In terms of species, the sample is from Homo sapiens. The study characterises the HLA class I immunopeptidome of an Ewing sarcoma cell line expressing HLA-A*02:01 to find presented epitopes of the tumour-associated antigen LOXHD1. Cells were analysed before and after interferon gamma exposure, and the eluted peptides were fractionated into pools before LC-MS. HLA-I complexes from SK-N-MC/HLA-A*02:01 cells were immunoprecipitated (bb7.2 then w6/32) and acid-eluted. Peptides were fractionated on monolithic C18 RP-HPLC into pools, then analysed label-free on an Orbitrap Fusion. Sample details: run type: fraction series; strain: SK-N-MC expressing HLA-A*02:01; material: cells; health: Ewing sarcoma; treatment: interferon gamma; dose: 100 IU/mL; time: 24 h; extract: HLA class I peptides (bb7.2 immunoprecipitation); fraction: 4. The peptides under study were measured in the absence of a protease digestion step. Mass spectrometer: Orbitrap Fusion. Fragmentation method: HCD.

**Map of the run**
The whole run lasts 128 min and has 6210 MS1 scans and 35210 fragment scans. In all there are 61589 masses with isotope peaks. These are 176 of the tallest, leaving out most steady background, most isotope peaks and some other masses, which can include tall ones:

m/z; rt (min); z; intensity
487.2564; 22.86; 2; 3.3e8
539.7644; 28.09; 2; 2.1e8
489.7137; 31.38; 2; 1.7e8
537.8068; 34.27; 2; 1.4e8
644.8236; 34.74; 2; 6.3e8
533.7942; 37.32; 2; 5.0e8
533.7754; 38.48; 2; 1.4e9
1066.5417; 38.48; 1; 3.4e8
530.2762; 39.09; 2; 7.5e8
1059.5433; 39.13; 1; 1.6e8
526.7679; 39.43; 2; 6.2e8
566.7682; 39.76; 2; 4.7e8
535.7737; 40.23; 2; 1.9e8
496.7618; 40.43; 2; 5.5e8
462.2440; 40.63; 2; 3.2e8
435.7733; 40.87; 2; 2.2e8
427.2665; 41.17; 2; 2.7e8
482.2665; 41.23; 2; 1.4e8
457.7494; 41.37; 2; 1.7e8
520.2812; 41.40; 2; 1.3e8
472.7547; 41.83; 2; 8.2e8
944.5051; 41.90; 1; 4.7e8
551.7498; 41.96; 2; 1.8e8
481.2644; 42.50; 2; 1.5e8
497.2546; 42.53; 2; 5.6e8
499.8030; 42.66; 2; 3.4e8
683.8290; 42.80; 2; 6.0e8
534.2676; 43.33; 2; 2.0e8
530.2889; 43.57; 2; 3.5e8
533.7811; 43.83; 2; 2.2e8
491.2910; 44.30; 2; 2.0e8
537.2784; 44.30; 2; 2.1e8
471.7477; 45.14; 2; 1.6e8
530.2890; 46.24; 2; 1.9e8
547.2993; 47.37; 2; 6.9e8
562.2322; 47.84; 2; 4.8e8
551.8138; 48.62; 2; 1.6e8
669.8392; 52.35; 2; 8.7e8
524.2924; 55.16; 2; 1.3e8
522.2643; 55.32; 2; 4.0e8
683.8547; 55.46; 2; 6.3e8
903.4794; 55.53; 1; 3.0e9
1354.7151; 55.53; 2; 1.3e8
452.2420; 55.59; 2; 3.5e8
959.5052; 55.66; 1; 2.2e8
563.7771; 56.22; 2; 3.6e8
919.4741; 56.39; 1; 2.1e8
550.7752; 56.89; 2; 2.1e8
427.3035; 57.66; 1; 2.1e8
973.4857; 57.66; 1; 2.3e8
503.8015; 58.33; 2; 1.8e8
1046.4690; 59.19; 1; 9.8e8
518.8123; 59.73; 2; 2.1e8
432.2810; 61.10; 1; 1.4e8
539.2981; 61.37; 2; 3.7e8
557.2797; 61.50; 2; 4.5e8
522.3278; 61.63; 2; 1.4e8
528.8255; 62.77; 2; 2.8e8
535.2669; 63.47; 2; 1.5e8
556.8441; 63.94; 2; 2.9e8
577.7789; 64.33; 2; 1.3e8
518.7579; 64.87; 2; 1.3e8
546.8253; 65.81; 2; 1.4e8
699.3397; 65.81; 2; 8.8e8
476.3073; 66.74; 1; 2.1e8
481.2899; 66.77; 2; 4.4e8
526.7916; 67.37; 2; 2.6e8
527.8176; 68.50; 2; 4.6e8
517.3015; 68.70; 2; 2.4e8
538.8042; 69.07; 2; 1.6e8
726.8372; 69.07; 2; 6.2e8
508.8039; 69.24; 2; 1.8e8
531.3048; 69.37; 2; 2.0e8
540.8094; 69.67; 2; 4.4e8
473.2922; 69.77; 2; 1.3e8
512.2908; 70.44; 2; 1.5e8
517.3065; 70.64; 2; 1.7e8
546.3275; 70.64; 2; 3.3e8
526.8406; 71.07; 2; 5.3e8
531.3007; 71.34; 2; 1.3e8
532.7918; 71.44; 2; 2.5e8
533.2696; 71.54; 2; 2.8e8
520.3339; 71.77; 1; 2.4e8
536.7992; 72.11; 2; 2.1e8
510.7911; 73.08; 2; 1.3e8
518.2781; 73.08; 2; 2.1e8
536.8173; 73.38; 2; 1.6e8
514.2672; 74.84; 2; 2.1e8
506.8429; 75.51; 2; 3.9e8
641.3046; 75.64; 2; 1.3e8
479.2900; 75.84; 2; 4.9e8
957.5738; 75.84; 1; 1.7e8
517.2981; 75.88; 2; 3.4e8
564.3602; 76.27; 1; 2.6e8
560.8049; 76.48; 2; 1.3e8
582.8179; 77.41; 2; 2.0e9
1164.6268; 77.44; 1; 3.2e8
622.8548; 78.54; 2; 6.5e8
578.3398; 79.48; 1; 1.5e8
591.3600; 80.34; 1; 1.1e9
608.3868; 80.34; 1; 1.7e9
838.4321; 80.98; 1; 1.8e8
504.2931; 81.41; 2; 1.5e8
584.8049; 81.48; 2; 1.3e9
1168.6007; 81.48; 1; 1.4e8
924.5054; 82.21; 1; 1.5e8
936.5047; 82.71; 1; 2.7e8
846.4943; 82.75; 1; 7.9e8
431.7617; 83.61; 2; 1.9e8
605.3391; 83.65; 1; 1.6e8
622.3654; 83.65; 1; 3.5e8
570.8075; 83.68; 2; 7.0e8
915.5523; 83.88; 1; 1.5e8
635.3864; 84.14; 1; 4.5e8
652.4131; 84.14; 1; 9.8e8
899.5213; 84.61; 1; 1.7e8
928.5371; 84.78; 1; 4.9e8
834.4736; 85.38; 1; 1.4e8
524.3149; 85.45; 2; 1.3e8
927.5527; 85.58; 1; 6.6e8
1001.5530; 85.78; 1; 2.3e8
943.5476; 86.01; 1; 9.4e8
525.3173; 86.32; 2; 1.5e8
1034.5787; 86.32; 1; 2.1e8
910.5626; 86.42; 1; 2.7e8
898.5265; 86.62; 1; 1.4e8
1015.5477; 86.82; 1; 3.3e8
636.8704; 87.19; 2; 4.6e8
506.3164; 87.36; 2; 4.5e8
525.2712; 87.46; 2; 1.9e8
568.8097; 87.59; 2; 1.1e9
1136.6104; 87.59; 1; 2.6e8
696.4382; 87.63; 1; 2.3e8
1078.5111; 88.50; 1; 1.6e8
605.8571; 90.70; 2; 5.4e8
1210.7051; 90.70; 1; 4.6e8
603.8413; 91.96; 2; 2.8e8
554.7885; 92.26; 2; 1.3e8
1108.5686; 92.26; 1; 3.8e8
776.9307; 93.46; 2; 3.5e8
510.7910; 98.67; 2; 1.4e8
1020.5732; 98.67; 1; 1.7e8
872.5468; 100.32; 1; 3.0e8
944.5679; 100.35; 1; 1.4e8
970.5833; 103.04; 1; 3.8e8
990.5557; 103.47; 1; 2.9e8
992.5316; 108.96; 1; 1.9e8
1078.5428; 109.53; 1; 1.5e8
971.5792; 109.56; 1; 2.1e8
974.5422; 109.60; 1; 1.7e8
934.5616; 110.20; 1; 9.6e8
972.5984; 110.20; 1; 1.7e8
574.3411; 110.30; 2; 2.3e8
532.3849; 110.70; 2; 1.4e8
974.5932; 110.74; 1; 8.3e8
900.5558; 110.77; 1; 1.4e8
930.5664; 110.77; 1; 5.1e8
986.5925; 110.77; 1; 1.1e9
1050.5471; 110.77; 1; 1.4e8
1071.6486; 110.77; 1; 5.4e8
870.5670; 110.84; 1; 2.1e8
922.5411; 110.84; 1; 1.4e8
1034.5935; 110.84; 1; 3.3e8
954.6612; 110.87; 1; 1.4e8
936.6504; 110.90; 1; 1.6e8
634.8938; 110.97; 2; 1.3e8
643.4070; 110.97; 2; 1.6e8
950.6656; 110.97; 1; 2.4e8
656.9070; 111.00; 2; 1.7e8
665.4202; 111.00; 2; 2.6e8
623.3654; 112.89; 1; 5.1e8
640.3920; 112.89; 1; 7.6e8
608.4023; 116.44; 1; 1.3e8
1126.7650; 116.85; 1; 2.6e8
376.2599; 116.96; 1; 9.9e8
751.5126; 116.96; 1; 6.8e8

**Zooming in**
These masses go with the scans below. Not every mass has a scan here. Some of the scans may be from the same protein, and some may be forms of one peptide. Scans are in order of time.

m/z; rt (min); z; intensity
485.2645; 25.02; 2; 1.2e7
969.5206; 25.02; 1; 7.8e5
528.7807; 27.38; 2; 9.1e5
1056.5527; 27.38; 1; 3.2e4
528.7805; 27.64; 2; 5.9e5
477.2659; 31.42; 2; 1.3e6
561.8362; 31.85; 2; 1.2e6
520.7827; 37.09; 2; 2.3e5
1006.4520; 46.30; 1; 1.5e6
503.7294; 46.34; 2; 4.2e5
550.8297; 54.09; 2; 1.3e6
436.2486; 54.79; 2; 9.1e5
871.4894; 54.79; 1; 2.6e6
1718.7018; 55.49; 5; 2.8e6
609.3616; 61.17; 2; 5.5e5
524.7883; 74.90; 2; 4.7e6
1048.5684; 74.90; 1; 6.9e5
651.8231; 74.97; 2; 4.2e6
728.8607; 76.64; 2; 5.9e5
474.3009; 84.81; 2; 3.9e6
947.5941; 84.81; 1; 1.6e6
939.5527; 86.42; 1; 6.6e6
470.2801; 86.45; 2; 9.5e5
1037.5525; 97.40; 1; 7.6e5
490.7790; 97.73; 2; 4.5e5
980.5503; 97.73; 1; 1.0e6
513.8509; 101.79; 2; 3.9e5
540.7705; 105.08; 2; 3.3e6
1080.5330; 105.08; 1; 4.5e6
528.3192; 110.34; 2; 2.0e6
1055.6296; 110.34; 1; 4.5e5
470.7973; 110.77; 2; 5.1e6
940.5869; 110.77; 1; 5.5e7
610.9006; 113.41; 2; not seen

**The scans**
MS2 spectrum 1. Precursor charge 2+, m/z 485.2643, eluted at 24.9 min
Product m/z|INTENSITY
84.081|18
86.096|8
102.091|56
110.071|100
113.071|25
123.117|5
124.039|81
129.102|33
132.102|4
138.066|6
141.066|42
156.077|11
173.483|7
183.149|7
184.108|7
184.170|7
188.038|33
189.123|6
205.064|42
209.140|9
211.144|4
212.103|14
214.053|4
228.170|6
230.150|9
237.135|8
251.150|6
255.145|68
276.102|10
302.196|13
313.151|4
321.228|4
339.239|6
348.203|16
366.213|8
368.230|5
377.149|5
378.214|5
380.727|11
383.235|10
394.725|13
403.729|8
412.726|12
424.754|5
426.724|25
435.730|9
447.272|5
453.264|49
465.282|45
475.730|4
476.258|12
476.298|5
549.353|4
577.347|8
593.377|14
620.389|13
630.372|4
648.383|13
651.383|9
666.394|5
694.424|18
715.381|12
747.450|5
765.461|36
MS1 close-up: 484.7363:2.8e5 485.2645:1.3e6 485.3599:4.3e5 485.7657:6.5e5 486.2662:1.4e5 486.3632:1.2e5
Top hit: GM[+15.9949]ATKPLHV
Estimated confidence: 99%
Source protein: NGFI-A-binding protein 2 (NAB2, Q15742)
Peak assignments:
| m/z | ion |
|---|---|
| 110.071 | imm H |
| 255.145 | y2 |
| 453.264 | p-CH4SO²⁺ |
| 465.282 | y4 |
| 205.064 | b2 |
| 141.066 | b2-CH4SO |
| 765.461 | y7 |
| 426.724 | b8²⁺ |
| 84.081 | imm K-NH3 |
| 694.424 | y6 |
| 348.203 | internal-PLH |
| 593.377 | y5 |
| 212.103 | b3-CH4SO |
| 715.381 | b7 |
| 476.258 | p-H2O²⁺ |
| 383.235 | y7²⁺ |
| 276.102 | b3 |
| 651.383 | b7-CH4SO |
| 86.096 | imm L/I |
| 237.135 | y2-H2O |
| 339.239 | internal-KPL |
| 377.149 | b4 |
| 368.230 | y3 |
| 476.298 | internal-KPLH |
| 747.450 | y7-H2O |
| 447.272 | y4-H2O |
| 313.151 | b4-CH4SO |

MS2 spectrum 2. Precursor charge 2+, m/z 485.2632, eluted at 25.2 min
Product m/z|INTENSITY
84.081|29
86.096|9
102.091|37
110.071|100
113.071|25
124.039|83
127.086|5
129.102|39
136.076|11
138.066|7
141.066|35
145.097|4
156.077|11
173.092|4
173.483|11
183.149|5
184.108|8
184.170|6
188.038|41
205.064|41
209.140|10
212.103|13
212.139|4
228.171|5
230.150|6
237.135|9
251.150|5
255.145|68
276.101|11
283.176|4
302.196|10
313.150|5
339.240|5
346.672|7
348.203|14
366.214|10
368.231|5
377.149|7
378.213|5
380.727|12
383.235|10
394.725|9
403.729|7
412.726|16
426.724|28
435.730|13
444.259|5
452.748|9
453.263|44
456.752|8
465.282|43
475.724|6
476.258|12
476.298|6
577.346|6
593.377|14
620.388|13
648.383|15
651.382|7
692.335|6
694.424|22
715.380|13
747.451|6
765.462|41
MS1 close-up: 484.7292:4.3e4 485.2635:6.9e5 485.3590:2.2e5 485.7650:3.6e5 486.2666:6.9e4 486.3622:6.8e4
Same precursor as scan 1 and at about the same time. Shared peaks include that scan's b8²⁺, y2, y3, y4, y5, y6, y7 and y7²⁺.
Top hit: GM[+15.9949]ATKPLHV
Estimated confidence: 99%
Source protein: NGFI-A-binding protein 2 (NAB2, Q15742)
Peak assignments:
| m/z | ion |
|---|---|
| 110.071 | imm H |
| 255.145 | y2 |
| 453.263 | p-CH4SO²⁺ |
| 465.282 | y4 |
| 765.462 | y7 |
| 205.064 | b2 |
| 141.066 | b2-CH4SO |
| 84.081 | imm K-NH3 |
| 426.724 | b8²⁺ |
| 694.424 | y6 |
| 593.377 | y5 |
| 348.203 | internal-PLH |
| 715.380 | b7 |
| 212.103 | b3-CH4SO |
| 476.258 | p-H2O²⁺ |
| 276.101 | b3 |
| 383.235 | y7²⁺ |
| 86.096 | imm L/I |
| 237.135 | y2-H2O |
| 456.752 | y8²⁺ |
| 377.149 | b4 |
| 651.382 | b7-CH4SO |
| 230.150 | internal-TK |
| 476.298 | internal-KPLH |
| 747.451 | y7-H2O |
| 251.150 | internal-LH |
| 368.231 | y3 |
| 339.240 | internal-KPL |
| 313.150 | b4-CH4SO |
| 145.097 | internal-AT-CO |
| 212.139 | internal-TK-H2O |
| 173.092 | internal-AT |

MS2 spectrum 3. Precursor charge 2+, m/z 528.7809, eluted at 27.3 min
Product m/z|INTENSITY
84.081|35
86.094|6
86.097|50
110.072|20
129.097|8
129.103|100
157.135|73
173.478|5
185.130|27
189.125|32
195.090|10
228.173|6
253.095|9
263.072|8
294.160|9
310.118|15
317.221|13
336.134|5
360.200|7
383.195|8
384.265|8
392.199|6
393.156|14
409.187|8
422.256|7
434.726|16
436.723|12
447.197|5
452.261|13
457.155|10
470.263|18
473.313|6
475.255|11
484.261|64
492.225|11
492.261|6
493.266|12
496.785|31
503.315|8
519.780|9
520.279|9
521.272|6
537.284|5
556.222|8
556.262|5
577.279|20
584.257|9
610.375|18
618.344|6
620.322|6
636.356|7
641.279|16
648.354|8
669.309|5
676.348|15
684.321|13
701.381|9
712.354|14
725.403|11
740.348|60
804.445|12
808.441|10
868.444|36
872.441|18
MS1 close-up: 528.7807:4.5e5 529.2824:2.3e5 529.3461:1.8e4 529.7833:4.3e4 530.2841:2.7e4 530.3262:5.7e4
Top hit: ALM[+15.9949]DHGVKVA
Estimated confidence: 99%
Source protein: Amyloid protein-binding protein 2 (APPBP2, Q92624)
Peak assignments:
| m/z | ion |
|---|---|
| 157.135 | a2 |
| 484.261 | b9²⁺ |
| 740.348 | b7 |
| 86.097 | imm L/I |
| 868.444 | b8 |
| 84.081 | imm K-NH3 |
| 189.125 | y2 |
| 496.785 | p-CH4SO²⁺ |
| 185.130 | b2 |
| 110.072 | imm H |
| 577.279 | b6-CH4SO |
| 872.441 | y8 |
| 610.375 | y6 |
| 641.279 | b6 |
| 434.726 | b8²⁺ |
| 676.348 | b7-CH4SO |
| 310.118 | internal-DHG |
| 712.354 | a7 |
| 317.221 | y3 |
| 804.445 | b8-CH4SO |
| 493.266 | y9²⁺ |
| 436.723 | y8²⁺ |
| 475.255 | b9-H2O²⁺ |
| 725.403 | y7 |
| 808.441 | y8-CH4SO |
| 195.090 | internal-HG |
| 457.155 | internal-M[+15.9949]DHG |
| 584.257 | b5 |
| 520.279 | p-H2O²⁺ iso1 |
| 519.780 | p-H2O²⁺ |
| 253.095 | internal-DH |
| 294.160 | internal-HGV |
| 263.072 | internal-M[+15.9949]D |
| 383.195 | b4-CH4SO |
| 384.265 | internal-GVKV |
| 409.187 | internal-DHGV |
| 422.256 | internal-HGVK |
| 473.313 | y5 |
| 228.173 | internal-VK |
| 447.197 | b4 |
| 556.262 | a5 |

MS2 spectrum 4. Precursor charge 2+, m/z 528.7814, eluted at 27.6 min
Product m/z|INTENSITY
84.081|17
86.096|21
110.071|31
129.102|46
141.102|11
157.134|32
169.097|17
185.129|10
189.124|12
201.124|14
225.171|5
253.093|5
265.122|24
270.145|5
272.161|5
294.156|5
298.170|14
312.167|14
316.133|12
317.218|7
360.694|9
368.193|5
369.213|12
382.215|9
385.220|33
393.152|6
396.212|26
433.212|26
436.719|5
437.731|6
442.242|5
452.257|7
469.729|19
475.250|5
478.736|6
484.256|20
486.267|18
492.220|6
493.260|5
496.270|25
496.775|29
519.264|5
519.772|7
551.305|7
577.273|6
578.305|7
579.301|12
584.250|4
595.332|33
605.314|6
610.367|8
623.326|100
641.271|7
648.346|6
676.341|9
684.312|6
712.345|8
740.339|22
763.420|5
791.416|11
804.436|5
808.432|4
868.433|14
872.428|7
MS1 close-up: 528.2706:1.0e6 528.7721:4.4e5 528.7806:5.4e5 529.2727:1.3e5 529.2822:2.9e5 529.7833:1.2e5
The same precursor as scan 3 and at about the same time. The peaks in common include scan 3's b8, b9²⁺, y2, y3, y6, y8, y8²⁺ and y9²⁺.
Top hit: ALM[+15.9949]DHGVKVA
Estimated confidence: 99%
Source protein: Amyloid protein-binding protein 2 (APPBP2, Q92624)
Peak assignments:
| m/z | ion |
|---|---|
| 157.134 | a2 |
| 110.071 | imm H |
| 740.339 | b7 |
| 86.096 | imm L/I |
| 484.256 | b9²⁺ |
| 84.081 | imm K-NH3 |
| 868.433 | b8 |
| 189.124 | y2 |
| 185.129 | b2 |
| 676.341 | b7-CH4SO |
| 712.345 | a7 |
| 610.367 | y6 |
| 872.428 | y8 |
| 641.271 | b6 |
| 519.772 | p-H2O²⁺ |
| 317.218 | y3 |
| 577.273 | b6-CH4SO |
| 804.436 | b8-CH4SO |
| 475.250 | b9-H2O²⁺ |
| 436.719 | y8²⁺ |
| 493.260 | y9²⁺ |
| 294.156 | internal-HGV |
| 808.432 | y8-CH4SO |
| 584.250 | b5 |
Probably co-isolated: RLDTHPAM[+15.9949]V [z=2] - y2 265.122, b3 385.220, y4 433.212, b4 486.267, b5 623.326, b7 791.416

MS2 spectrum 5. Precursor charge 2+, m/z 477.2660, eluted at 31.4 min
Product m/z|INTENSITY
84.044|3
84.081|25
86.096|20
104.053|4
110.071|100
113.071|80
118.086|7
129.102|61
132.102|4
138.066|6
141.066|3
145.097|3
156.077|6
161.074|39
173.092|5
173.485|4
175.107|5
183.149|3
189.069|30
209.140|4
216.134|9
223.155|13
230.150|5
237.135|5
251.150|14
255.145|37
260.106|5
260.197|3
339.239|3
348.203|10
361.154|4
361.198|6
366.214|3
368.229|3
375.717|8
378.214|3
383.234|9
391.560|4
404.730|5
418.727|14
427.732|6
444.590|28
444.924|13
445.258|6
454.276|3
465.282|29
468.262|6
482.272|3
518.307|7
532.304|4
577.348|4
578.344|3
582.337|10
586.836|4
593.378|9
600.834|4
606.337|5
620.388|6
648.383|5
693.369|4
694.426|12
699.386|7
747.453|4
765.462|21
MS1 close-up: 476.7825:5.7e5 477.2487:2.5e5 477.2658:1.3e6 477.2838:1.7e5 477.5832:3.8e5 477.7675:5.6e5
Compared with scan 2, the neutral mass is about 15.99 Da lighter. Shared peaks include that scan's y2, y3, y4, y5, y6, y7 and y7²⁺. Shifted by that mass, divided by the ion's charge: that scan's b2 to 189.069, b3 to 260.106, b4 to 361.154, b7 to 699.386, b8²⁺ to 418.727.
Top hit: GMATKPLHV
Estimated confidence: 99%
Source protein: NGFI-A-binding protein 2 (NAB2, Q15742)
Peak assignments:
| m/z | ion |
|---|---|
| 110.071 | imm H |
| 161.074 | a2 |
| 255.145 | y2 |
| 189.069 | b2 |
| 465.282 | y4 |
| 84.081 | imm K-NH3 |
| 765.462 | y7 |
| 86.096 | imm L/I |
| 251.150 | internal-LH |
| 418.727 | b8²⁺ |
| 223.155 | internal-LH-CO |
| 694.426 | y6 |
| 348.203 | internal-PLH |
| 593.378 | y5 |
| 383.234 | y7²⁺ |
| 118.086 | y1 |
| 699.386 | b7 |
| 468.262 | p-H2O²⁺ |
| 260.106 | b3 |
| 237.135 | y2-H2O |
| 230.150 | internal-TK |
| 173.092 | internal-AT |
| 104.053 | imm M |
| 361.154 | b4 |
| 747.453 | y7-H2O |
| 368.229 | y3 |
| 339.239 | internal-KPL |
| 145.097 | internal-AT-CO |

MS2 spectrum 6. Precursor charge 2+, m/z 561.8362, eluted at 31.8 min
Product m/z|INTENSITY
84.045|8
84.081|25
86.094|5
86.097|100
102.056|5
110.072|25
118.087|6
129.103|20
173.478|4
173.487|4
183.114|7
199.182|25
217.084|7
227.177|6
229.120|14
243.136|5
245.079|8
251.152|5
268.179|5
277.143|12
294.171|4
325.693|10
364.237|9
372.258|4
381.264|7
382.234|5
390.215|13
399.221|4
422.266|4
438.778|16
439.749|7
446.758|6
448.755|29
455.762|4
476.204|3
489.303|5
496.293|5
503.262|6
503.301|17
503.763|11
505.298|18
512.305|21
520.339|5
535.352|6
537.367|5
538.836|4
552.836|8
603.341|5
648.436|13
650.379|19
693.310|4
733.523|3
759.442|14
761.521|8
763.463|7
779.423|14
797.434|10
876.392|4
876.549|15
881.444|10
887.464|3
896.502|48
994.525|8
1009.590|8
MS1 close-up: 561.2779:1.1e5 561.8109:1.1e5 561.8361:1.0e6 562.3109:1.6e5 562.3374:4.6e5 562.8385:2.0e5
Top hit: ILHRKIDEV
Estimated confidence: 95%
Source protein: Coiled-coil domain-containing protein 93 (CCDC93, Q567U6)
Peak assignments:
| m/z | ion |
|---|---|
| 86.097 | imm L/I |
| 896.502 | y7 |
| 448.755 | y7²⁺ |
| 199.182 | a2 |
| 84.081 | imm K-NH3 |
| 110.072 | imm H |
| 505.298 | y8²⁺ |
| 503.301 | b8²⁺ |
| 438.778 | b7²⁺ |
| 876.549 | b7 |
| 229.120 | y2-H2O |
| 759.442 | y6 |
| 648.436 | b5 |
| 364.237 | b3 |
| 552.836 | p-H2O²⁺ |
| 761.521 | b6 |
| 1009.590 | y8 |
| 245.079 | internal-DE |
| 84.045 | imm E-H2O |
| 381.264 | b6²⁺ |
| 217.084 | internal-DE-CO |
| 439.749 | y7-H2O²⁺ |
| 227.177 | b2 |
| 118.087 | y1 |
| 535.352 | internal-LHRK |
| 251.152 | internal-LH |
| 102.056 | imm E |
| 603.341 | y5 |
| 496.293 | y8-H2O²⁺ |
| 520.339 | b4 |
| 294.171 | internal-HR |
| 372.258 | b6-H2O²⁺ |
| 422.266 | internal-HRK |
| 733.523 | a6 |

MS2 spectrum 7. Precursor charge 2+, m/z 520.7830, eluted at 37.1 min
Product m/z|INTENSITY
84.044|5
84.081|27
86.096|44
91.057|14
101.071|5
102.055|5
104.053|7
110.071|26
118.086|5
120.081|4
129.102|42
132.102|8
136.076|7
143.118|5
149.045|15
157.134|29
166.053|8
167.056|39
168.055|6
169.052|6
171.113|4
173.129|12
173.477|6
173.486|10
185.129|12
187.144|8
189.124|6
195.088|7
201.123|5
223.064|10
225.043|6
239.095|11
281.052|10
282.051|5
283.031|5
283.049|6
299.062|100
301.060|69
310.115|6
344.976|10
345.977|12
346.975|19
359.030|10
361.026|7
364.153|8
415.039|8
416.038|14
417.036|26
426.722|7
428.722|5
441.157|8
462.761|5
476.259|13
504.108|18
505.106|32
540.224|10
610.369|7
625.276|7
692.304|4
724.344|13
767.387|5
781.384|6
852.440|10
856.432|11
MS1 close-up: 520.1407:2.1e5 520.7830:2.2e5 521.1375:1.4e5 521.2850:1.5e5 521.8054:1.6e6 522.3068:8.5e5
Relative to scan 3, the neutral mass is about 16.00 Da lighter. The peaks in common include scan 3's b2, y2 and y6. Shifted by that mass, divided by the ion's charge: scan 3's b6 to 625.276, b7 to 724.344, b8 to 852.440, b8²⁺ to 426.722, b9²⁺ to 476.259.
Top hit: ALMDHGVKVA
Estimated confidence: 99%
Source protein: Amyloid protein-binding protein 2 (APPBP2, Q92624)
Peak assignments:
| m/z | ion |
|---|---|
| 86.096 | imm L/I |
| 157.134 | a2 |
| 84.081 | imm K-NH3 |
| 110.071 | imm H |
| 476.259 | b9²⁺ |
| 724.344 | b7 |
| 185.129 | b2 |
| 856.432 | y8 |
| 852.440 | b8 |
| 441.157 | internal-MDHG |
| 610.369 | y6 |
| 104.053 | imm M |
| 426.722 | b8²⁺ |
| 625.276 | b6 |
| 310.115 | internal-DHG |
| 189.124 | y2 |
| 428.722 | y8²⁺ |
| 171.113 | y2-H2O |

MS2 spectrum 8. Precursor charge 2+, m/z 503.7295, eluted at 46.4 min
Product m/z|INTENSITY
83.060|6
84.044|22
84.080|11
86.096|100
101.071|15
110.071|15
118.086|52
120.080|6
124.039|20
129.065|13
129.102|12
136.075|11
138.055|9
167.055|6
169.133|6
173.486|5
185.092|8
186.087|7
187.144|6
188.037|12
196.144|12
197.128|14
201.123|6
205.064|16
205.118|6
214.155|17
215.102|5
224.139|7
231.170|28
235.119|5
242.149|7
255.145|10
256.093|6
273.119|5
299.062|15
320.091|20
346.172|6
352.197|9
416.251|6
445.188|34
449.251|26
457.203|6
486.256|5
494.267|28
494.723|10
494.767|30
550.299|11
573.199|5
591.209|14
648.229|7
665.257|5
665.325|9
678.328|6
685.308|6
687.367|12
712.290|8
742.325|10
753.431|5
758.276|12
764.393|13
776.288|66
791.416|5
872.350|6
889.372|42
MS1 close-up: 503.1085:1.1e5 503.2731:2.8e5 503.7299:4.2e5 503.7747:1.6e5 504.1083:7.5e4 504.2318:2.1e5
Top hit: GM[+15.9949]DPSSGQLV
Estimated confidence: 99%
Source protein: 2-iminobutanoate/2-iminopropanoate deaminase (RIDA, P52758)
Peak assignments:
| m/z | ion |
|---|---|
| 86.096 | imm L/I |
| 776.288 | b8 |
| 118.086 | y1 |
| 889.372 | b9 |
| 231.170 | y2 |
| 84.044 | imm Q-NH3 |
| 320.091 | b3 |
| 205.064 | b2 |
| 101.071 | imm Q |
| 591.209 | b6 |
| 687.367 | y7 |
| 758.276 | b8-H2O |
| 494.723 | p-H2O²⁺ |
| 712.290 | b8-CH4SO |
| 185.092 | internal-PS |
| 186.087 | internal-GQ |
| 648.229 | b7 |
| 256.093 | b3-CH4SO |
| 457.203 | internal-PSSGQ |
| 872.350 | b9-NH3 |
| 416.251 | y4 |
| 273.119 | internal-SGQ |
| 573.199 | b6-H2O |
| 486.256 | y5-NH3 |
Probably co-isolated: QIVDTPPHV [z=2] - b2 242.149, y2 255.145, y3 352.197, y4 449.251, y5 550.299, y6 665.325, y7 764.393

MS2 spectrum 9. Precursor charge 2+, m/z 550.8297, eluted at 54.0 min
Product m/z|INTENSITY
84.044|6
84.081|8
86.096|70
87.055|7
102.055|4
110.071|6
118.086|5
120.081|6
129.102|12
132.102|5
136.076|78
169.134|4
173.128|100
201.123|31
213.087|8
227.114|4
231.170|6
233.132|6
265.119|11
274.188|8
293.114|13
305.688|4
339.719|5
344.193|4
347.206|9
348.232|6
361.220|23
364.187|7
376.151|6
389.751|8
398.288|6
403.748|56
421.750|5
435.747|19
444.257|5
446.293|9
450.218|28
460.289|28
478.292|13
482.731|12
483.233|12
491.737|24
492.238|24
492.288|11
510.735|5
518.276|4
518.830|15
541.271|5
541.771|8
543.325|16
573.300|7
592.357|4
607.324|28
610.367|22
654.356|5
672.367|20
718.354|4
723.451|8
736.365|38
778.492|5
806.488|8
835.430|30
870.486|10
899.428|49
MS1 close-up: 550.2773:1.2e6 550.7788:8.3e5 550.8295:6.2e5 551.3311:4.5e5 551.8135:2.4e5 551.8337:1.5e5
Top hit: RLKPDIM[+15.9949]IV
Estimated confidence: 99%
Source protein: Bifunctional UDP-N-acetylglucosamine 2-epimerase/N-acetylmannosamine kinase (GNE, Q9Y223)
Peak assignments:
| m/z | ion |
|---|---|
| 86.096 | imm L/I |
| 610.367 | b5 |
| 435.747 | b7²⁺ |
| 518.830 | p-CH4SO²⁺ |
| 492.288 | b8²⁺ |
| 870.486 | b7 |
| 84.081 | imm K-NH3 |
| 723.451 | b6 |
| 806.488 | b7-CH4SO |
| 398.288 | b3 |
| 231.170 | y2 |
| 118.086 | y1 |
| 305.688 | b5²⁺ |
| 592.357 | b5-H2O |
Probably co-isolated: SLYEM[+15.9949]VSRV [z=2] - b2 201.123, y2 274.188, y3 361.220, b3 364.187, y4 460.289, y5 607.324, y6 736.365, y7 899.428

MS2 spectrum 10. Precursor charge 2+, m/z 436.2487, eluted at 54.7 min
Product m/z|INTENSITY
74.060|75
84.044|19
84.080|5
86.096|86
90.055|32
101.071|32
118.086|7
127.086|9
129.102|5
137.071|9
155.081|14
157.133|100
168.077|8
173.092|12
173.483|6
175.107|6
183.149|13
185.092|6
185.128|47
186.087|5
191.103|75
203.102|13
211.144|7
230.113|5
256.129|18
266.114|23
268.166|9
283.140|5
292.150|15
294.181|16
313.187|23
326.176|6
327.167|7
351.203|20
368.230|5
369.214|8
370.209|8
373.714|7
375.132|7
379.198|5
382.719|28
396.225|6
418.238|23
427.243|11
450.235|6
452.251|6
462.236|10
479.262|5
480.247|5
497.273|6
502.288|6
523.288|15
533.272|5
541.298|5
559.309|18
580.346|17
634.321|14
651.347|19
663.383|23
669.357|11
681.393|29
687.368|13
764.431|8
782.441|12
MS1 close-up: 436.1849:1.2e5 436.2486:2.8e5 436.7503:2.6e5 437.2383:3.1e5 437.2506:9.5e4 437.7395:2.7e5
Top hit: AIQGPLTTA
Estimated confidence: 99%
Source protein: 2-iminobutanoate/2-iminopropanoate deaminase (RIDA, P52758)
Peak assignments:
| m/z | ion |
|---|---|
| 157.133 | a2 |
| 86.096 | imm L/I |
| 191.103 | y2 |
| 74.060 | imm T |
| 185.128 | b2 |
| 90.055 | y1 |
| 101.071 | imm Q |
| 681.393 | b7 |
| 313.187 | b3 |
| 663.383 | b7-H2O |
| 84.044 | imm Q-NH3 |
| 559.309 | y6 |
| 580.346 | b6 |
| 292.150 | y3 |
| 155.081 | internal-GP |
| 687.368 | y7 |
| 183.149 | internal-PL-CO |
| 203.102 | internal-TT |
| 173.092 | y2-H2O |
| 782.441 | b8 |
| 669.357 | y7-H2O |
| 427.243 | p-H2O²⁺ |
| 127.086 | internal-GP-CO |
| 268.166 | internal-GPL |
| 370.209 | b4 |
| 764.431 | b8-H2O |
| 369.214 | internal-GPLT |
| 211.144 | internal-PL |
| 185.092 | internal-TT-H2O |
| 175.107 | internal-TT-CO |
| 502.288 | y5 |
| 450.235 | b5-NH3 |
| 396.225 | internal-IQGP |
| 283.140 | internal-QGP |
| 186.087 | internal-QG |
| 541.298 | y6-H2O |

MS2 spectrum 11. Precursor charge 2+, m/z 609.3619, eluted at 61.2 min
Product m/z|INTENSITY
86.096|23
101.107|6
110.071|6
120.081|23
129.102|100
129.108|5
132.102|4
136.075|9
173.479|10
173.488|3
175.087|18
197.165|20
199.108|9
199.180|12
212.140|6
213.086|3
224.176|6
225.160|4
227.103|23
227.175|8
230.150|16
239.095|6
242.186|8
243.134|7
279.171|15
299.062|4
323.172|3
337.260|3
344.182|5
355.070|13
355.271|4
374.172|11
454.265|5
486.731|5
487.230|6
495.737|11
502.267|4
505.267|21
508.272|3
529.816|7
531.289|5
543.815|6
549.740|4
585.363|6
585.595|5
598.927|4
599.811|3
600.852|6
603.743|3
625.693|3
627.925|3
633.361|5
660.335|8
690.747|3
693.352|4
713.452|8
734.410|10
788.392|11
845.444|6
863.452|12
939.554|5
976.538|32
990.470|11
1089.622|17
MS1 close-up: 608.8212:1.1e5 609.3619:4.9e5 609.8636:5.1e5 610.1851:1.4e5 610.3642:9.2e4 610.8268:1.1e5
Top hit: KLLETKPEFL
Estimated confidence: 99%
Source protein: Rho GTPase-activating protein 35 (ARHGAP35, Q9NRY4)
Peak assignments:
| m/z | ion |
|---|---|
| 976.538 | y8 |
| 120.081 | imm F |
| 86.096 | imm L/I |
| 505.267 | y4 |
| 1089.622 | y9 |
| 279.171 | y2 |
| 863.452 | y7 |
| 374.172 | internal-PEF |
| 734.410 | y6 |
| 242.186 | b2 |
| 713.452 | b6 |
| 845.444 | y7-H2O |
| 543.815 | b9²⁺ |
| 224.176 | b2-H2O |
| 585.363 | b5 |
| 600.852 | p-NH3²⁺ |
| 101.107 | a1 |
| 633.361 | y5 |
| 939.554 | b8 |
| 344.182 | internal-LET |
| 355.271 | b3 |
| 132.102 | y1 |
| 502.267 | internal-KPEF |
| 225.160 | b2-NH3 |
| 337.260 | b3-H2O |

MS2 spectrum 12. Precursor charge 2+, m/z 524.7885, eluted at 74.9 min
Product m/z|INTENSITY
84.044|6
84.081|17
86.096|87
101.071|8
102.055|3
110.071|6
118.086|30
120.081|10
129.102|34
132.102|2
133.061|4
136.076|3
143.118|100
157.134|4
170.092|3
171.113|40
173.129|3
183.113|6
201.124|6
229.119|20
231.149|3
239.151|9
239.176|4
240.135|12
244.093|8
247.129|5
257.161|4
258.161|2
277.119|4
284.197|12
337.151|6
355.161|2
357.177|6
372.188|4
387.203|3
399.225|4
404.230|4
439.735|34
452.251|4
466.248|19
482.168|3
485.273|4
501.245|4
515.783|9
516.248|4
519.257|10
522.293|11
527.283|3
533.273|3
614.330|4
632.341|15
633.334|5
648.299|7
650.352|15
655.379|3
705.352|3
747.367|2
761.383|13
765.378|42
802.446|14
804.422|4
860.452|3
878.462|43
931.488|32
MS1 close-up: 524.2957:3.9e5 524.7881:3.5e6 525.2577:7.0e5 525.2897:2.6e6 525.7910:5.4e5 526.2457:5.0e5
Top hit: GILDQKFEV
Estimated confidence: 99%
Source protein: Peroxisomal acyl-coenzyme A oxidase 3 (ACOX3, O15254)
Peak assignments:
| m/z | ion |
|---|---|
| 143.118 | a2 |
| 86.096 | imm L/I |
| 878.462 | y7 |
| 765.378 | y6 |
| 171.113 | b2 |
| 439.735 | y7²⁺ |
| 931.488 | b8 |
| 118.086 | y1 |
| 229.119 | y2-H2O |
| 466.248 | b8²⁺ |
| 84.081 | imm K-NH3 |
| 650.352 | y5 |
| 632.341 | y5-H2O |
| 802.446 | b7 |
| 284.197 | b3 |
| 522.293 | y4 |
| 120.081 | imm F |
| 519.257 | internal-DQKF |
| 515.783 | p-H2O²⁺ |
| 101.071 | imm Q |
| 244.093 | internal-DQ |
| 357.177 | internal-LDQ |
| 84.044 | imm E-H2O |
| 247.129 | y2 |
| 277.119 | internal-FE |
| 399.225 | b4 |
| 372.188 | internal-DQK |
| 485.273 | internal-LDQK |
| 257.161 | internal-QK |
| 404.230 | internal-QKF |
| 533.273 | internal-QKFE |
| 655.379 | b6 |
| 860.452 | y7-H2O |
| 102.055 | imm E |
| 527.283 | b5 |
| 747.367 | y6-H2O |

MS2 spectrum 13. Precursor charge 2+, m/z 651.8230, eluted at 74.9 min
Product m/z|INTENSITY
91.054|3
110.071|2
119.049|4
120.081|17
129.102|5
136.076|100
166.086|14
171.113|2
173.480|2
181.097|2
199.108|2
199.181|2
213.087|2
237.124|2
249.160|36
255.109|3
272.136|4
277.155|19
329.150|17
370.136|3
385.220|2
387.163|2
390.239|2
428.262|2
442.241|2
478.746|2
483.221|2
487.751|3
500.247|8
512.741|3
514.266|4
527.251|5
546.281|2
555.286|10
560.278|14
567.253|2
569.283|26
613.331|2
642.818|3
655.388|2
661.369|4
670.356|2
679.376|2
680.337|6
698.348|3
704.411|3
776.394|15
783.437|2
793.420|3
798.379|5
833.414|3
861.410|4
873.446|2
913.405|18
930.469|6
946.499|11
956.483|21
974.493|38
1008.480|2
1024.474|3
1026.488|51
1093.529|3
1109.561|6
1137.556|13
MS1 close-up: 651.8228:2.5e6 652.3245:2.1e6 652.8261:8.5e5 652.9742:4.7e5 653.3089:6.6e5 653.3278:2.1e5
Top hit: YLIDRDPTYF
Estimated confidence: 99%
Source protein: BTB/POZ domain-containing protein KCTD2 (KCTD2, Q14681) (or a close relative)
Peak assignments:
| m/z | ion |
|---|---|
| 136.076 | imm Y |
| 1026.488 | y8 |
| 974.493 | b8 |
| 249.160 | a2 |
| 569.283 | b9²⁺ |
| 956.483 | b8-H2O |
| 277.155 | b2 |
| 913.405 | y7 |
| 120.081 | imm F |
| 329.150 | y2 |
| 776.394 | b6 |
| 560.278 | b9-H2O²⁺ |
| 166.086 | y1 |
| 1137.556 | b9 |
| 946.499 | a8 |
| 500.247 | internal-IDRD |
| 1109.561 | a9 |
| 798.379 | y6 |
| 527.251 | y4 |
| 661.369 | b5 |
| 272.136 | internal-DR |
| 487.751 | b8²⁺ |
| 642.818 | p-H2O²⁺ |
| 387.163 | internal-DRD |
| 171.113 | internal-PT-CO |
| 873.446 | b7 |
| 385.220 | internal-IDR |
| 478.746 | b8-H2O²⁺ |
| 390.239 | b3 |
| 1008.480 | y8-H2O |
| 181.097 | internal-PT-H2O |
| 213.087 | internal-DP |
| 199.108 | internal-PT |

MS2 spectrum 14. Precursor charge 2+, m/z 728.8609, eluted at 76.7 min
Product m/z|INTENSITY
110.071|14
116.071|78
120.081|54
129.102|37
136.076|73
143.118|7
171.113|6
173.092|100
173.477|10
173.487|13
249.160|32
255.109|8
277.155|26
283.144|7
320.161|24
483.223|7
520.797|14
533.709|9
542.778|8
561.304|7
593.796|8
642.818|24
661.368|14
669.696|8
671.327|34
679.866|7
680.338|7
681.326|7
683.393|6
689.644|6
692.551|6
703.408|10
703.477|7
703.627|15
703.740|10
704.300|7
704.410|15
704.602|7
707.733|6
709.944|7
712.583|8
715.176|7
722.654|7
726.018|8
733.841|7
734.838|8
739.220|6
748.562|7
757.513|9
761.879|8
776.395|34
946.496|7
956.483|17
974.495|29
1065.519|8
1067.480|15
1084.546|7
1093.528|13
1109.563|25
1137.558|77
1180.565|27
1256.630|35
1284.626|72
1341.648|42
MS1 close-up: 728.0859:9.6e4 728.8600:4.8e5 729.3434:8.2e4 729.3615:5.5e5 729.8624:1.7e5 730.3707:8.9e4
Relative to scan 13, this peptide measures about 154.08 Da heavier. The peaks in common include that scan's b2, b5, b6, b8 and b9. Shifted by that mass: that scan's y1 to 320.161 (y3 here), y2 to 483.223 (y4 here), y4 to 681.326 (y6 here), y7 to 1067.480 (y9 here), y8 to 1180.565 (y10 here).
Top hit: YLIDRDPTYFGP
Estimated confidence: 99%
Source protein: BTB/POZ domain-containing protein KCTD2 (KCTD2, Q14681) (or a close relative)
Peak assignments:
| m/z | ion |
|---|---|
| 173.092 | y2 |
| 116.071 | y1 |
| 1137.558 | b9 |
| 136.076 | imm Y |
| 1284.626 | b10 |
| 120.081 | imm F |
| 1341.648 | b11 |
| 1256.630 | a10 |
| 776.395 | b6 |
| 671.327 | b11²⁺ |
| 249.160 | a2 |
| 974.495 | b8 |
| 1180.565 | y10 |
| 277.155 | b2 |
| 1109.563 | a9 |
| 320.161 | y3 |
| 642.818 | b10²⁺ |
| 956.483 | b8-H2O |
| 1067.480 | y9 |
| 661.368 | b5 |
| 946.496 | a8 |
| 681.326 | y6 |
| 483.223 | y4 |

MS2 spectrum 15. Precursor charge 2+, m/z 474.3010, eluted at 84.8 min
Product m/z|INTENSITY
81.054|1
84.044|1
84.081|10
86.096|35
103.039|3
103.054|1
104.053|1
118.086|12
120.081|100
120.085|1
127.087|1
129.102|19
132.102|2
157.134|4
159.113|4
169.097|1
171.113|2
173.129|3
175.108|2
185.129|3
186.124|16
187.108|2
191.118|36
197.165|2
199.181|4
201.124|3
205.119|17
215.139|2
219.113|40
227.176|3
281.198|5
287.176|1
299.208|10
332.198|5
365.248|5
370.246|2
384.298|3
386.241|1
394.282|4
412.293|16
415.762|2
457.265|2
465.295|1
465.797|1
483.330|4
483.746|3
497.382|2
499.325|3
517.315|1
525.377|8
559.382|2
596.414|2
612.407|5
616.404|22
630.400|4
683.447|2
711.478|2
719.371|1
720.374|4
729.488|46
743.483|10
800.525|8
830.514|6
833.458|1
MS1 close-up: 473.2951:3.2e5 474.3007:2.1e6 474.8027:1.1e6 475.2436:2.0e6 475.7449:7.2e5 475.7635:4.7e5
Top hit: FALGKILSV
Estimated confidence: 99%
Source protein: Acyl-CoA (8-3)-desaturase (FADS1, O60427)
Peak assignments:
| m/z | ion |
|---|---|
| 120.081 | imm F |
| 729.488 | y7 |
| 219.113 | b2 |
| 191.118 | a2 |
| 86.096 | imm L/I |
| 616.404 | y6 |
| 205.119 | y2 |
| 412.293 | internal-LGKI |
| 186.124 | internal-GK |
| 118.086 | y1 |
| 743.483 | b7 |
| 299.208 | internal-LGK |
| 84.081 | imm K-NH3 |
| 800.525 | y8 |
| 830.514 | b8 |
| 332.198 | b3 |
| 365.248 | y7²⁺ |
| 157.134 | internal-AL-CO |
| 199.181 | internal-IL-CO |
| 630.400 | b6 |
| 227.176 | internal-IL |
| 185.129 | internal-AL |
| 201.124 | internal-LS |
| 173.129 | internal-LS-CO |
| 171.113 | internal-LG |
| 559.382 | y5 |
| 187.108 | y2-H2O |
| 415.762 | b8²⁺ |
| 711.478 | y7-H2O |
| 370.246 | internal-ALGK |
| 465.797 | p-H2O²⁺ iso1 |
| 465.295 | p-H2O²⁺ |
| 517.315 | b5 |

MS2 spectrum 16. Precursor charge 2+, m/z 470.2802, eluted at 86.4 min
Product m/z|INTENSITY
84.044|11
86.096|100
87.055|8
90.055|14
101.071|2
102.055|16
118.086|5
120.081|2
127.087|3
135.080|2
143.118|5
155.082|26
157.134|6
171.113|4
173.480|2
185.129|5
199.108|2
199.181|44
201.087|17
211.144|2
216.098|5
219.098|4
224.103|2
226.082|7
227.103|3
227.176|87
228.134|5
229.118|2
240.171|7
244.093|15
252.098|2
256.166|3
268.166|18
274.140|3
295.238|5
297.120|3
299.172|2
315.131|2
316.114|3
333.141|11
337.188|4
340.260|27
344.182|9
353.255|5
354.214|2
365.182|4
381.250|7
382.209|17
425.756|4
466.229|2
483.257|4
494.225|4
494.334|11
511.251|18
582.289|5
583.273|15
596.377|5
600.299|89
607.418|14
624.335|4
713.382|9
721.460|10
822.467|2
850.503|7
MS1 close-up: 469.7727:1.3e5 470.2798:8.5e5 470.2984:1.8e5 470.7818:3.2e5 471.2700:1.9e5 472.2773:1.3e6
Top hit: ILIPGINEA
Estimated confidence: 99%
Source protein: Cytosolic non-specific dipeptidase (CNDP2, Q96KP4)
Peak assignments:
| m/z | ion |
|---|---|
| 86.096 | imm L/I |
| 600.299 | y6 |
| 227.176 | b2 |
| 199.181 | a2 |
| 340.260 | b3 |
| 155.082 | internal-PG |
| 511.251 | internal-PGINE |
| 268.166 | internal-IPG |
| 201.087 | y2-H2O |
| 382.209 | internal-PGIN |
| 102.055 | imm E |
| 244.093 | internal-NE |
| 583.273 | y6-NH3 |
| 607.418 | b6 |
| 90.055 | y1 |
| 84.044 | imm E-H2O |
| 494.334 | b5 |
| 333.141 | y3 |
| 721.460 | b7 |
| 713.382 | y7 |
| 87.055 | imm N |
| 850.503 | b8 |
| 381.250 | internal-LIPG |
| 226.082 | internal-NE-H2O |
| 143.118 | internal-GI-CO |
| 582.289 | y6-H2O |
| 216.098 | internal-NE-CO |
| 228.134 | internal-IN |
| 171.113 | internal-GI |
| 219.098 | y2 |
| 316.114 | y3-NH3 |
| 127.087 | internal-PG-CO |
| 315.131 | y3-H2O |
| 211.144 | internal-IP |

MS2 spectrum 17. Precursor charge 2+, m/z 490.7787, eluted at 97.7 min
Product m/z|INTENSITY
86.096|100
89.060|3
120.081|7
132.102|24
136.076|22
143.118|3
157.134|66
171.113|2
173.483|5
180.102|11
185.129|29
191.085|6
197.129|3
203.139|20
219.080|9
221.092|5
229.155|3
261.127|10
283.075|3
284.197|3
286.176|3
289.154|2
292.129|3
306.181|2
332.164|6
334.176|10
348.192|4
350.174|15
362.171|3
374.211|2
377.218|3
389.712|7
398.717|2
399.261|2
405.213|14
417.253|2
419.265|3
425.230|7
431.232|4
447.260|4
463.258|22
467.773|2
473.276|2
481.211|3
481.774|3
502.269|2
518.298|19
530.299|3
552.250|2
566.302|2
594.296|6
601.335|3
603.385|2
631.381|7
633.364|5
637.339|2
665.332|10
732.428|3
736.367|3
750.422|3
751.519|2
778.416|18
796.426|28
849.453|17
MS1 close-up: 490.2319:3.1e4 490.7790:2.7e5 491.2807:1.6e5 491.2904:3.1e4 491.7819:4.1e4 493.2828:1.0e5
Top hit: AIYGIIM[+15.9949]AI
Estimated confidence: 99%
Source protein: V-type proton ATPase 21 kDa proteolipid subunit c'' (ATP6V0B, Q99437)
Peak assignments:
| m/z | ion |
|---|---|
| 86.096 | imm L/I |
| 157.134 | a2 |
| 185.129 | b2 |
| 796.426 | y7 |
| 132.102 | y1 |
| 463.258 | y4 |
| 136.076 | imm Y |
| 203.139 | y2 |
| 518.298 | b5 |
| 778.416 | b7 |
| 849.453 | b8 |
| 350.174 | y3 |
| 405.213 | b4 |
| 334.176 | internal-IYG |
| 261.127 | internal-IM[+15.9949] |
| 219.080 | internal-M[+15.9949]A |
| 631.381 | b6 |
| 332.164 | y3-H2O |
| 191.085 | internal-M[+15.9949]A-CO |
| 221.092 | internal-YG |
| 633.364 | y6 |
| 431.232 | internal-GIIM[+15.9949] |
| 348.192 | b3 |
| 447.260 | internal-IYGI |
| 750.422 | a7 |
| 284.197 | internal-GII |
| 732.428 | y7-CH4SO |
| 481.774 | p-H2O²⁺ |
| 377.218 | a4 |
| 286.176 | y3-CH4SO |
| 143.118 | internal-GI-CO |
| 603.385 | a6 |
| 399.261 | y4-CH4SO |
| 171.113 | internal-GI |
| 374.211 | internal-IIM[+15.9949] |

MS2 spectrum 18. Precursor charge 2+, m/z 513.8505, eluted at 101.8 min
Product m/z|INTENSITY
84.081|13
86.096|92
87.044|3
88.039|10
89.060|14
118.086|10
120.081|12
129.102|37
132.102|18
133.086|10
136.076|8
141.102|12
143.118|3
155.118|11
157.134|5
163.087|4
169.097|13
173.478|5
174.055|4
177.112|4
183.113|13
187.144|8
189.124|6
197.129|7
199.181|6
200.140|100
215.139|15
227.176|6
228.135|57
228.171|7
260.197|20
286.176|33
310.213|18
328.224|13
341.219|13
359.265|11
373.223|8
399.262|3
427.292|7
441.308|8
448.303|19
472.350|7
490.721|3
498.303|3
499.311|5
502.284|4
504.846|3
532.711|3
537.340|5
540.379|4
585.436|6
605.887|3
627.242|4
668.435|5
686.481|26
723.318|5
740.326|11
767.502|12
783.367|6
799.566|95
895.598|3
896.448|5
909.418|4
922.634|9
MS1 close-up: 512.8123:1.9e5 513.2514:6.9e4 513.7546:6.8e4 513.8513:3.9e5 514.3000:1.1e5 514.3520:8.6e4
Top hit: NIITLIVKL
Estimated confidence: 99%
Source protein: C-type lectin domain family 2 member B (CLEC2B, Q92478)
Peak assignments:
| m/z | ion |
|---|---|
| 200.140 | a2 |
| 799.566 | y7 |
| 86.096 | imm L/I |
| 228.135 | b2 |
| 686.481 | y6 |
| 260.197 | y2 |
| 448.303 | b8²⁺ |
| 132.102 | y1 |
| 310.213 | internal-IIT-H2O |
| 215.139 | internal-IT |
| 84.081 | imm K-NH3 |
| 328.224 | internal-IIT |
| 341.219 | b3 |
| 767.502 | b7 |
| 359.265 | y3 |
| 187.144 | internal-IT-CO |
| 441.308 | internal-IITL |
| 472.350 | y4 |
| 228.171 | internal-VK |
| 427.292 | internal-TLIV |
| 197.129 | internal-IT-H2O |
| 585.436 | y5 |
| 227.176 | internal-II |
| 199.181 | internal-II-CO |
| 668.435 | b6 |
| 537.340 | b5-H2O |
| 895.598 | b8 |
| 504.846 | p-H2O²⁺ |

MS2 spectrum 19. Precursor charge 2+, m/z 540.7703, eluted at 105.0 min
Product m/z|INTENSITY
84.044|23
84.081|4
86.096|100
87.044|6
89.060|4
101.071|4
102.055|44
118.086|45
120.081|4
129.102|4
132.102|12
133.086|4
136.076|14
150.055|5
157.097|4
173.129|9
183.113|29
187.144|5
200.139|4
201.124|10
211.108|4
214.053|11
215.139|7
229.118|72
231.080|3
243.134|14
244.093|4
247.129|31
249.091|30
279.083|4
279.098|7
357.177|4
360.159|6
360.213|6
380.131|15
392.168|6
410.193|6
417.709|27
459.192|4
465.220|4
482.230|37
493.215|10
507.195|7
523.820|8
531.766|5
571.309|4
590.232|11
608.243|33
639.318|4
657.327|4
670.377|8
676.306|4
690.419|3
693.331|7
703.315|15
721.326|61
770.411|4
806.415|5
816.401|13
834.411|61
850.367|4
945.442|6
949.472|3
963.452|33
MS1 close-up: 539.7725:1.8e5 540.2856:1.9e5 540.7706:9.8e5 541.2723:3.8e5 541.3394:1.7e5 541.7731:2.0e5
Top hit: TM[+15.9949]MLDILEV
Estimated confidence: 98%
Source protein: SWI/SNF-related matrix-associated actin-dependent regulator of chromatin subfamily A containing DEAD/H box 1 (SMARCAD1, Q9H4L7)
Peak assignments:
| m/z | ion |
|---|---|
| 86.096 | imm L/I |
| 229.118 | y2-H2O |
| 721.326 | b6 |
| 834.411 | b7 |
| 118.086 | y1 |
| 102.055 | imm E |
| 608.243 | b5 |
| 963.452 | b8 |
| 247.129 | y2 |
| 249.091 | b2 |
| 84.044 | imm E-H2O |
| 380.131 | b3 |
| 703.315 | b6-H2O |
| 243.134 | internal-LE |
| 816.401 | b7-H2O |
| 590.232 | b5-H2O |
| 493.215 | b4 |
| 693.331 | a6 |
| 215.139 | internal-LE-CO |
| 507.195 | internal-M[+15.9949]MLD |
| 360.159 | internal-MLD |
| 360.213 | y3 |
| 945.442 | b8-H2O |
| 392.168 | internal-M[+15.9949]ML |
| 806.415 | a7 |
| 531.766 | p-H2O²⁺ |
| 657.327 | b6-CH4SO |
| 279.083 | internal-M[+15.9949]M |
| 770.411 | b7-CH4SO |
| 465.220 | a4 |
| 231.080 | b2-H2O |

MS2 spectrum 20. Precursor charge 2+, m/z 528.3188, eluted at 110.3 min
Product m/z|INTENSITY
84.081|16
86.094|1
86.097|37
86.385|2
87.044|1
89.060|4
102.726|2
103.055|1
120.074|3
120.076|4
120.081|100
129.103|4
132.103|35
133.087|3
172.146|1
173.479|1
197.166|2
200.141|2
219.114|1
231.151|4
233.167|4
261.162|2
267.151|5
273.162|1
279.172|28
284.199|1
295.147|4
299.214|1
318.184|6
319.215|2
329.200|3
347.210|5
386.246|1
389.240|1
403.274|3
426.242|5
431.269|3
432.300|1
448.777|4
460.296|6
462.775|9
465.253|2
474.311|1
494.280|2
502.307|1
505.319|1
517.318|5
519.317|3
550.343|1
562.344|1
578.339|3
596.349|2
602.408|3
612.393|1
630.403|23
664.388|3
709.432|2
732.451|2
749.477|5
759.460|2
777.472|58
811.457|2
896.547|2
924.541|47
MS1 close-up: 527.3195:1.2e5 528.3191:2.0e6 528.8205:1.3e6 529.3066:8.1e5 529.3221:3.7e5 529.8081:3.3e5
Top hit: KAFLGLFFI
Estimated confidence: 99%
Source protein: Acyl-CoA (8-3)-desaturase (FADS1, O60427)
Peak assignments:
| m/z | ion |
|---|---|
| 120.081 | imm F |
| 777.472 | b7 |
| 924.541 | b8 |
| 86.097 | imm L/I |
| 132.103 | y1 |
| 279.172 | y2 |
| 630.403 | b6 |
| 84.081 | imm K-NH3 |
| 462.775 | b8²⁺ |
| 460.296 | b4 |
| 318.184 | internal-FLG |
| 517.318 | b5 |
| 426.242 | y3 |
| 749.477 | a7 |
| 267.151 | internal-FF-CO |
| 347.210 | b3 |
| 295.147 | internal-FF |
| 602.408 | a6 |
| 329.200 | b3-H2O |
| 519.317 | p-H2O²⁺ |
| 431.269 | internal-FLGL |
| 465.253 | internal-GLFF |
| 759.460 | b7-H2O |
| 596.349 | y5 |
| 896.547 | a8 |
| 261.162 | y2-H2O |
| 319.215 | a3 |
| 200.141 | b2 |
| 709.432 | y6 |
| 389.240 | b7²⁺ |
| 219.114 | internal-AF |
| 432.300 | a4 |
| 612.393 | b6-H2O |
| 284.199 | internal-LGL |
| 172.146 | a2 |

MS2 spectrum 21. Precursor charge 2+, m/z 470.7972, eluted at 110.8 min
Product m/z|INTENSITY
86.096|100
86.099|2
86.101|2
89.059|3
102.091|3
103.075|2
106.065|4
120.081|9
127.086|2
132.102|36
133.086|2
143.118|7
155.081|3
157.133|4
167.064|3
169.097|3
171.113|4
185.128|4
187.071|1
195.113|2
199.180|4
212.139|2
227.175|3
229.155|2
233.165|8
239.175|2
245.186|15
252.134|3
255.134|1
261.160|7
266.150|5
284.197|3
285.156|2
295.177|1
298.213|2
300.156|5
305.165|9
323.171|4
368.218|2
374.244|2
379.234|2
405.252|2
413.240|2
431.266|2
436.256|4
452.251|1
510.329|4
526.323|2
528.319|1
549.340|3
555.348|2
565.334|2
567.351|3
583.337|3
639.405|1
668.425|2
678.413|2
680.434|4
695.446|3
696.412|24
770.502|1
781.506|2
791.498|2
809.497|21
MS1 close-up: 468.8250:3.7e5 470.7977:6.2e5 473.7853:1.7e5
Top hit: FLIGPPALL
Estimated confidence: 99%
Source protein: Acyl-CoA (8-3)-desaturase (FADS1, O60427)
Peak assignments:
| m/z | ion |
|---|---|
| 86.096 | imm L/I |
| 132.102 | y1 |
| 696.412 | b7 |
| 809.497 | b8 |
| 245.186 | y2 |
| 120.081 | imm F |
| 233.165 | a2 |
| 261.160 | b2 |
| 143.118 | internal-IG-CO |
| 266.150 | internal-PPA |
| 185.128 | internal-AL |
| 171.113 | internal-IG |
| 510.329 | y5 |
| 323.171 | internal-GPPA |
| 680.434 | y7 |
| 157.133 | internal-AL-CO |
| 169.097 | internal-PA |
| 155.081 | internal-GP |
| 567.351 | y6 |
| 227.175 | y2-H2O |
| 252.134 | internal-GPP |
| 284.197 | internal-LIG |
| 379.234 | internal-PPAL |
| 431.266 | b4 |
| 127.086 | internal-GP-CO |
| 195.113 | internal-PP |
| 298.213 | y3-H2O |
| 374.244 | b3 |
| 528.319 | b5 |

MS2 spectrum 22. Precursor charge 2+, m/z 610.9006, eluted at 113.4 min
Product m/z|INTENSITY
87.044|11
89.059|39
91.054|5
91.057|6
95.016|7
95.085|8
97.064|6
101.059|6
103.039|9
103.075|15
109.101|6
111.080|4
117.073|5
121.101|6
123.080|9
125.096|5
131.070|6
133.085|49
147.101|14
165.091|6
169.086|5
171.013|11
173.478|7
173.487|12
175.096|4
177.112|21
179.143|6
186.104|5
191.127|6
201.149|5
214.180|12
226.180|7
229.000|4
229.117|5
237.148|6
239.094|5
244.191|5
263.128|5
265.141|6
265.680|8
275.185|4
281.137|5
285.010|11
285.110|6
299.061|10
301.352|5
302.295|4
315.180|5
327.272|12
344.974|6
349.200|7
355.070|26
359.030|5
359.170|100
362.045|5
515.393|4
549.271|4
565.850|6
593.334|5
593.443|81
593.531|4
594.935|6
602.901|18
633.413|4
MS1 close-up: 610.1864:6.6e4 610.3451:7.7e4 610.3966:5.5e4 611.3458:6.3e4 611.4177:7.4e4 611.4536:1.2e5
Top hit: unknown

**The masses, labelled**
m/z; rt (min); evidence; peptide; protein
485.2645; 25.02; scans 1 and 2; GM[+15.9949]ATKPLHV; NAB2
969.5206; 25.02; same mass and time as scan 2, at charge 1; GM[+15.9949]ATKPLHV; NAB2
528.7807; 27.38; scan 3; ALM[+15.9949]DHGVKVA; APPBP2
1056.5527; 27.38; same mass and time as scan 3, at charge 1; ALM[+15.9949]DHGVKVA; APPBP2
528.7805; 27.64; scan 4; ALM[+15.9949]DHGVKVA; APPBP2
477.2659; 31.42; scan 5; GMATKPLHV; NAB2
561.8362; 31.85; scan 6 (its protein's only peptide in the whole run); ILHRKIDEV; CCDC93 (rests on one peptide)
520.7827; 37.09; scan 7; ALMDHGVKVA; APPBP2
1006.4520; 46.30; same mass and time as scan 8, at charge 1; GM[+15.9949]DPSSGQLV; RIDA
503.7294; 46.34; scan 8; GM[+15.9949]DPSSGQLV; RIDA
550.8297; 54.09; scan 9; RLKPDIM[+15.9949]IV; GNE
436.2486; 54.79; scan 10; AIQGPLTTA; RIDA
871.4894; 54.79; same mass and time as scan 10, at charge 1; AIQGPLTTA; RIDA
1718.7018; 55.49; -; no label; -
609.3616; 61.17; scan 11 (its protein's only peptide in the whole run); KLLETKPEFL; ARHGAP35 (rests on one peptide)
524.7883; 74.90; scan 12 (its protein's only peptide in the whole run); GILDQKFEV; ACOX3 (rests on one peptide)
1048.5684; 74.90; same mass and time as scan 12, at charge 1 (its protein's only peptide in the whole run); GILDQKFEV; ACOX3 (rests on one peptide)
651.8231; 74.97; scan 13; YLIDRDPTYF; KCTD2 (or a close relative)
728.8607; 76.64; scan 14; YLIDRDPTYFGP; KCTD2 (or a close relative)
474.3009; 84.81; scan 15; FALGKILSV; FADS1
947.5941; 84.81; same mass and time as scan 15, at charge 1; FALGKILSV; FADS1
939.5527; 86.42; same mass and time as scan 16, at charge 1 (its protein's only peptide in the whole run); ILIPGINEA; CNDP2 (rests on one peptide)
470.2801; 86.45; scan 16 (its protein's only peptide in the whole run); ILIPGINEA; CNDP2 (rests on one peptide)
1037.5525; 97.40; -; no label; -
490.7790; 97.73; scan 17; AIYGIIM[+15.9949]AI; ATP6V0B
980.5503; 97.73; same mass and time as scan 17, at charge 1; AIYGIIM[+15.9949]AI; ATP6V0B
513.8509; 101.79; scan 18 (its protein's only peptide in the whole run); NIITLIVKL; CLEC2B (rests on one peptide)
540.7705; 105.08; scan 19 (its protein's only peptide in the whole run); TM[+15.9949]MLDILEV; SMARCAD1 (rests on one peptide)
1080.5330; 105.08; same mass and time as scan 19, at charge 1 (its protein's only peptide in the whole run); TM[+15.9949]MLDILEV; SMARCAD1 (rests on one peptide)
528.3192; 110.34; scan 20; KAFLGLFFI; FADS1
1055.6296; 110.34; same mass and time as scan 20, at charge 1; KAFLGLFFI; FADS1
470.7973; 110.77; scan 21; FLIGPPALL; FADS1
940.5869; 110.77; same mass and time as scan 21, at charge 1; FLIGPPALL; FADS1
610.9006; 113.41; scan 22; no label; -

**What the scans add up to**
- Scans 8 and 10: 2 peptides of 2-iminobutanoate/2-iminopropanoate deaminase (RIDA, P52758). These scans cover residues 38-47 and 127-135 of its 137 residues.
- Scans 13 and 14: 2 peptides of BTB/POZ domain-containing protein KCTD2 (KCTD2, Q14681). These scans cover residues 119-130 of its 263 residues. Each could also come from a close relative.
- Scans 15, 20 and 21: 3 peptides of Acyl-CoA (8-3)-desaturase (FADS1, O60427). These scans cover residues 239-247, 267-275 and 317-325 of its 444 residues.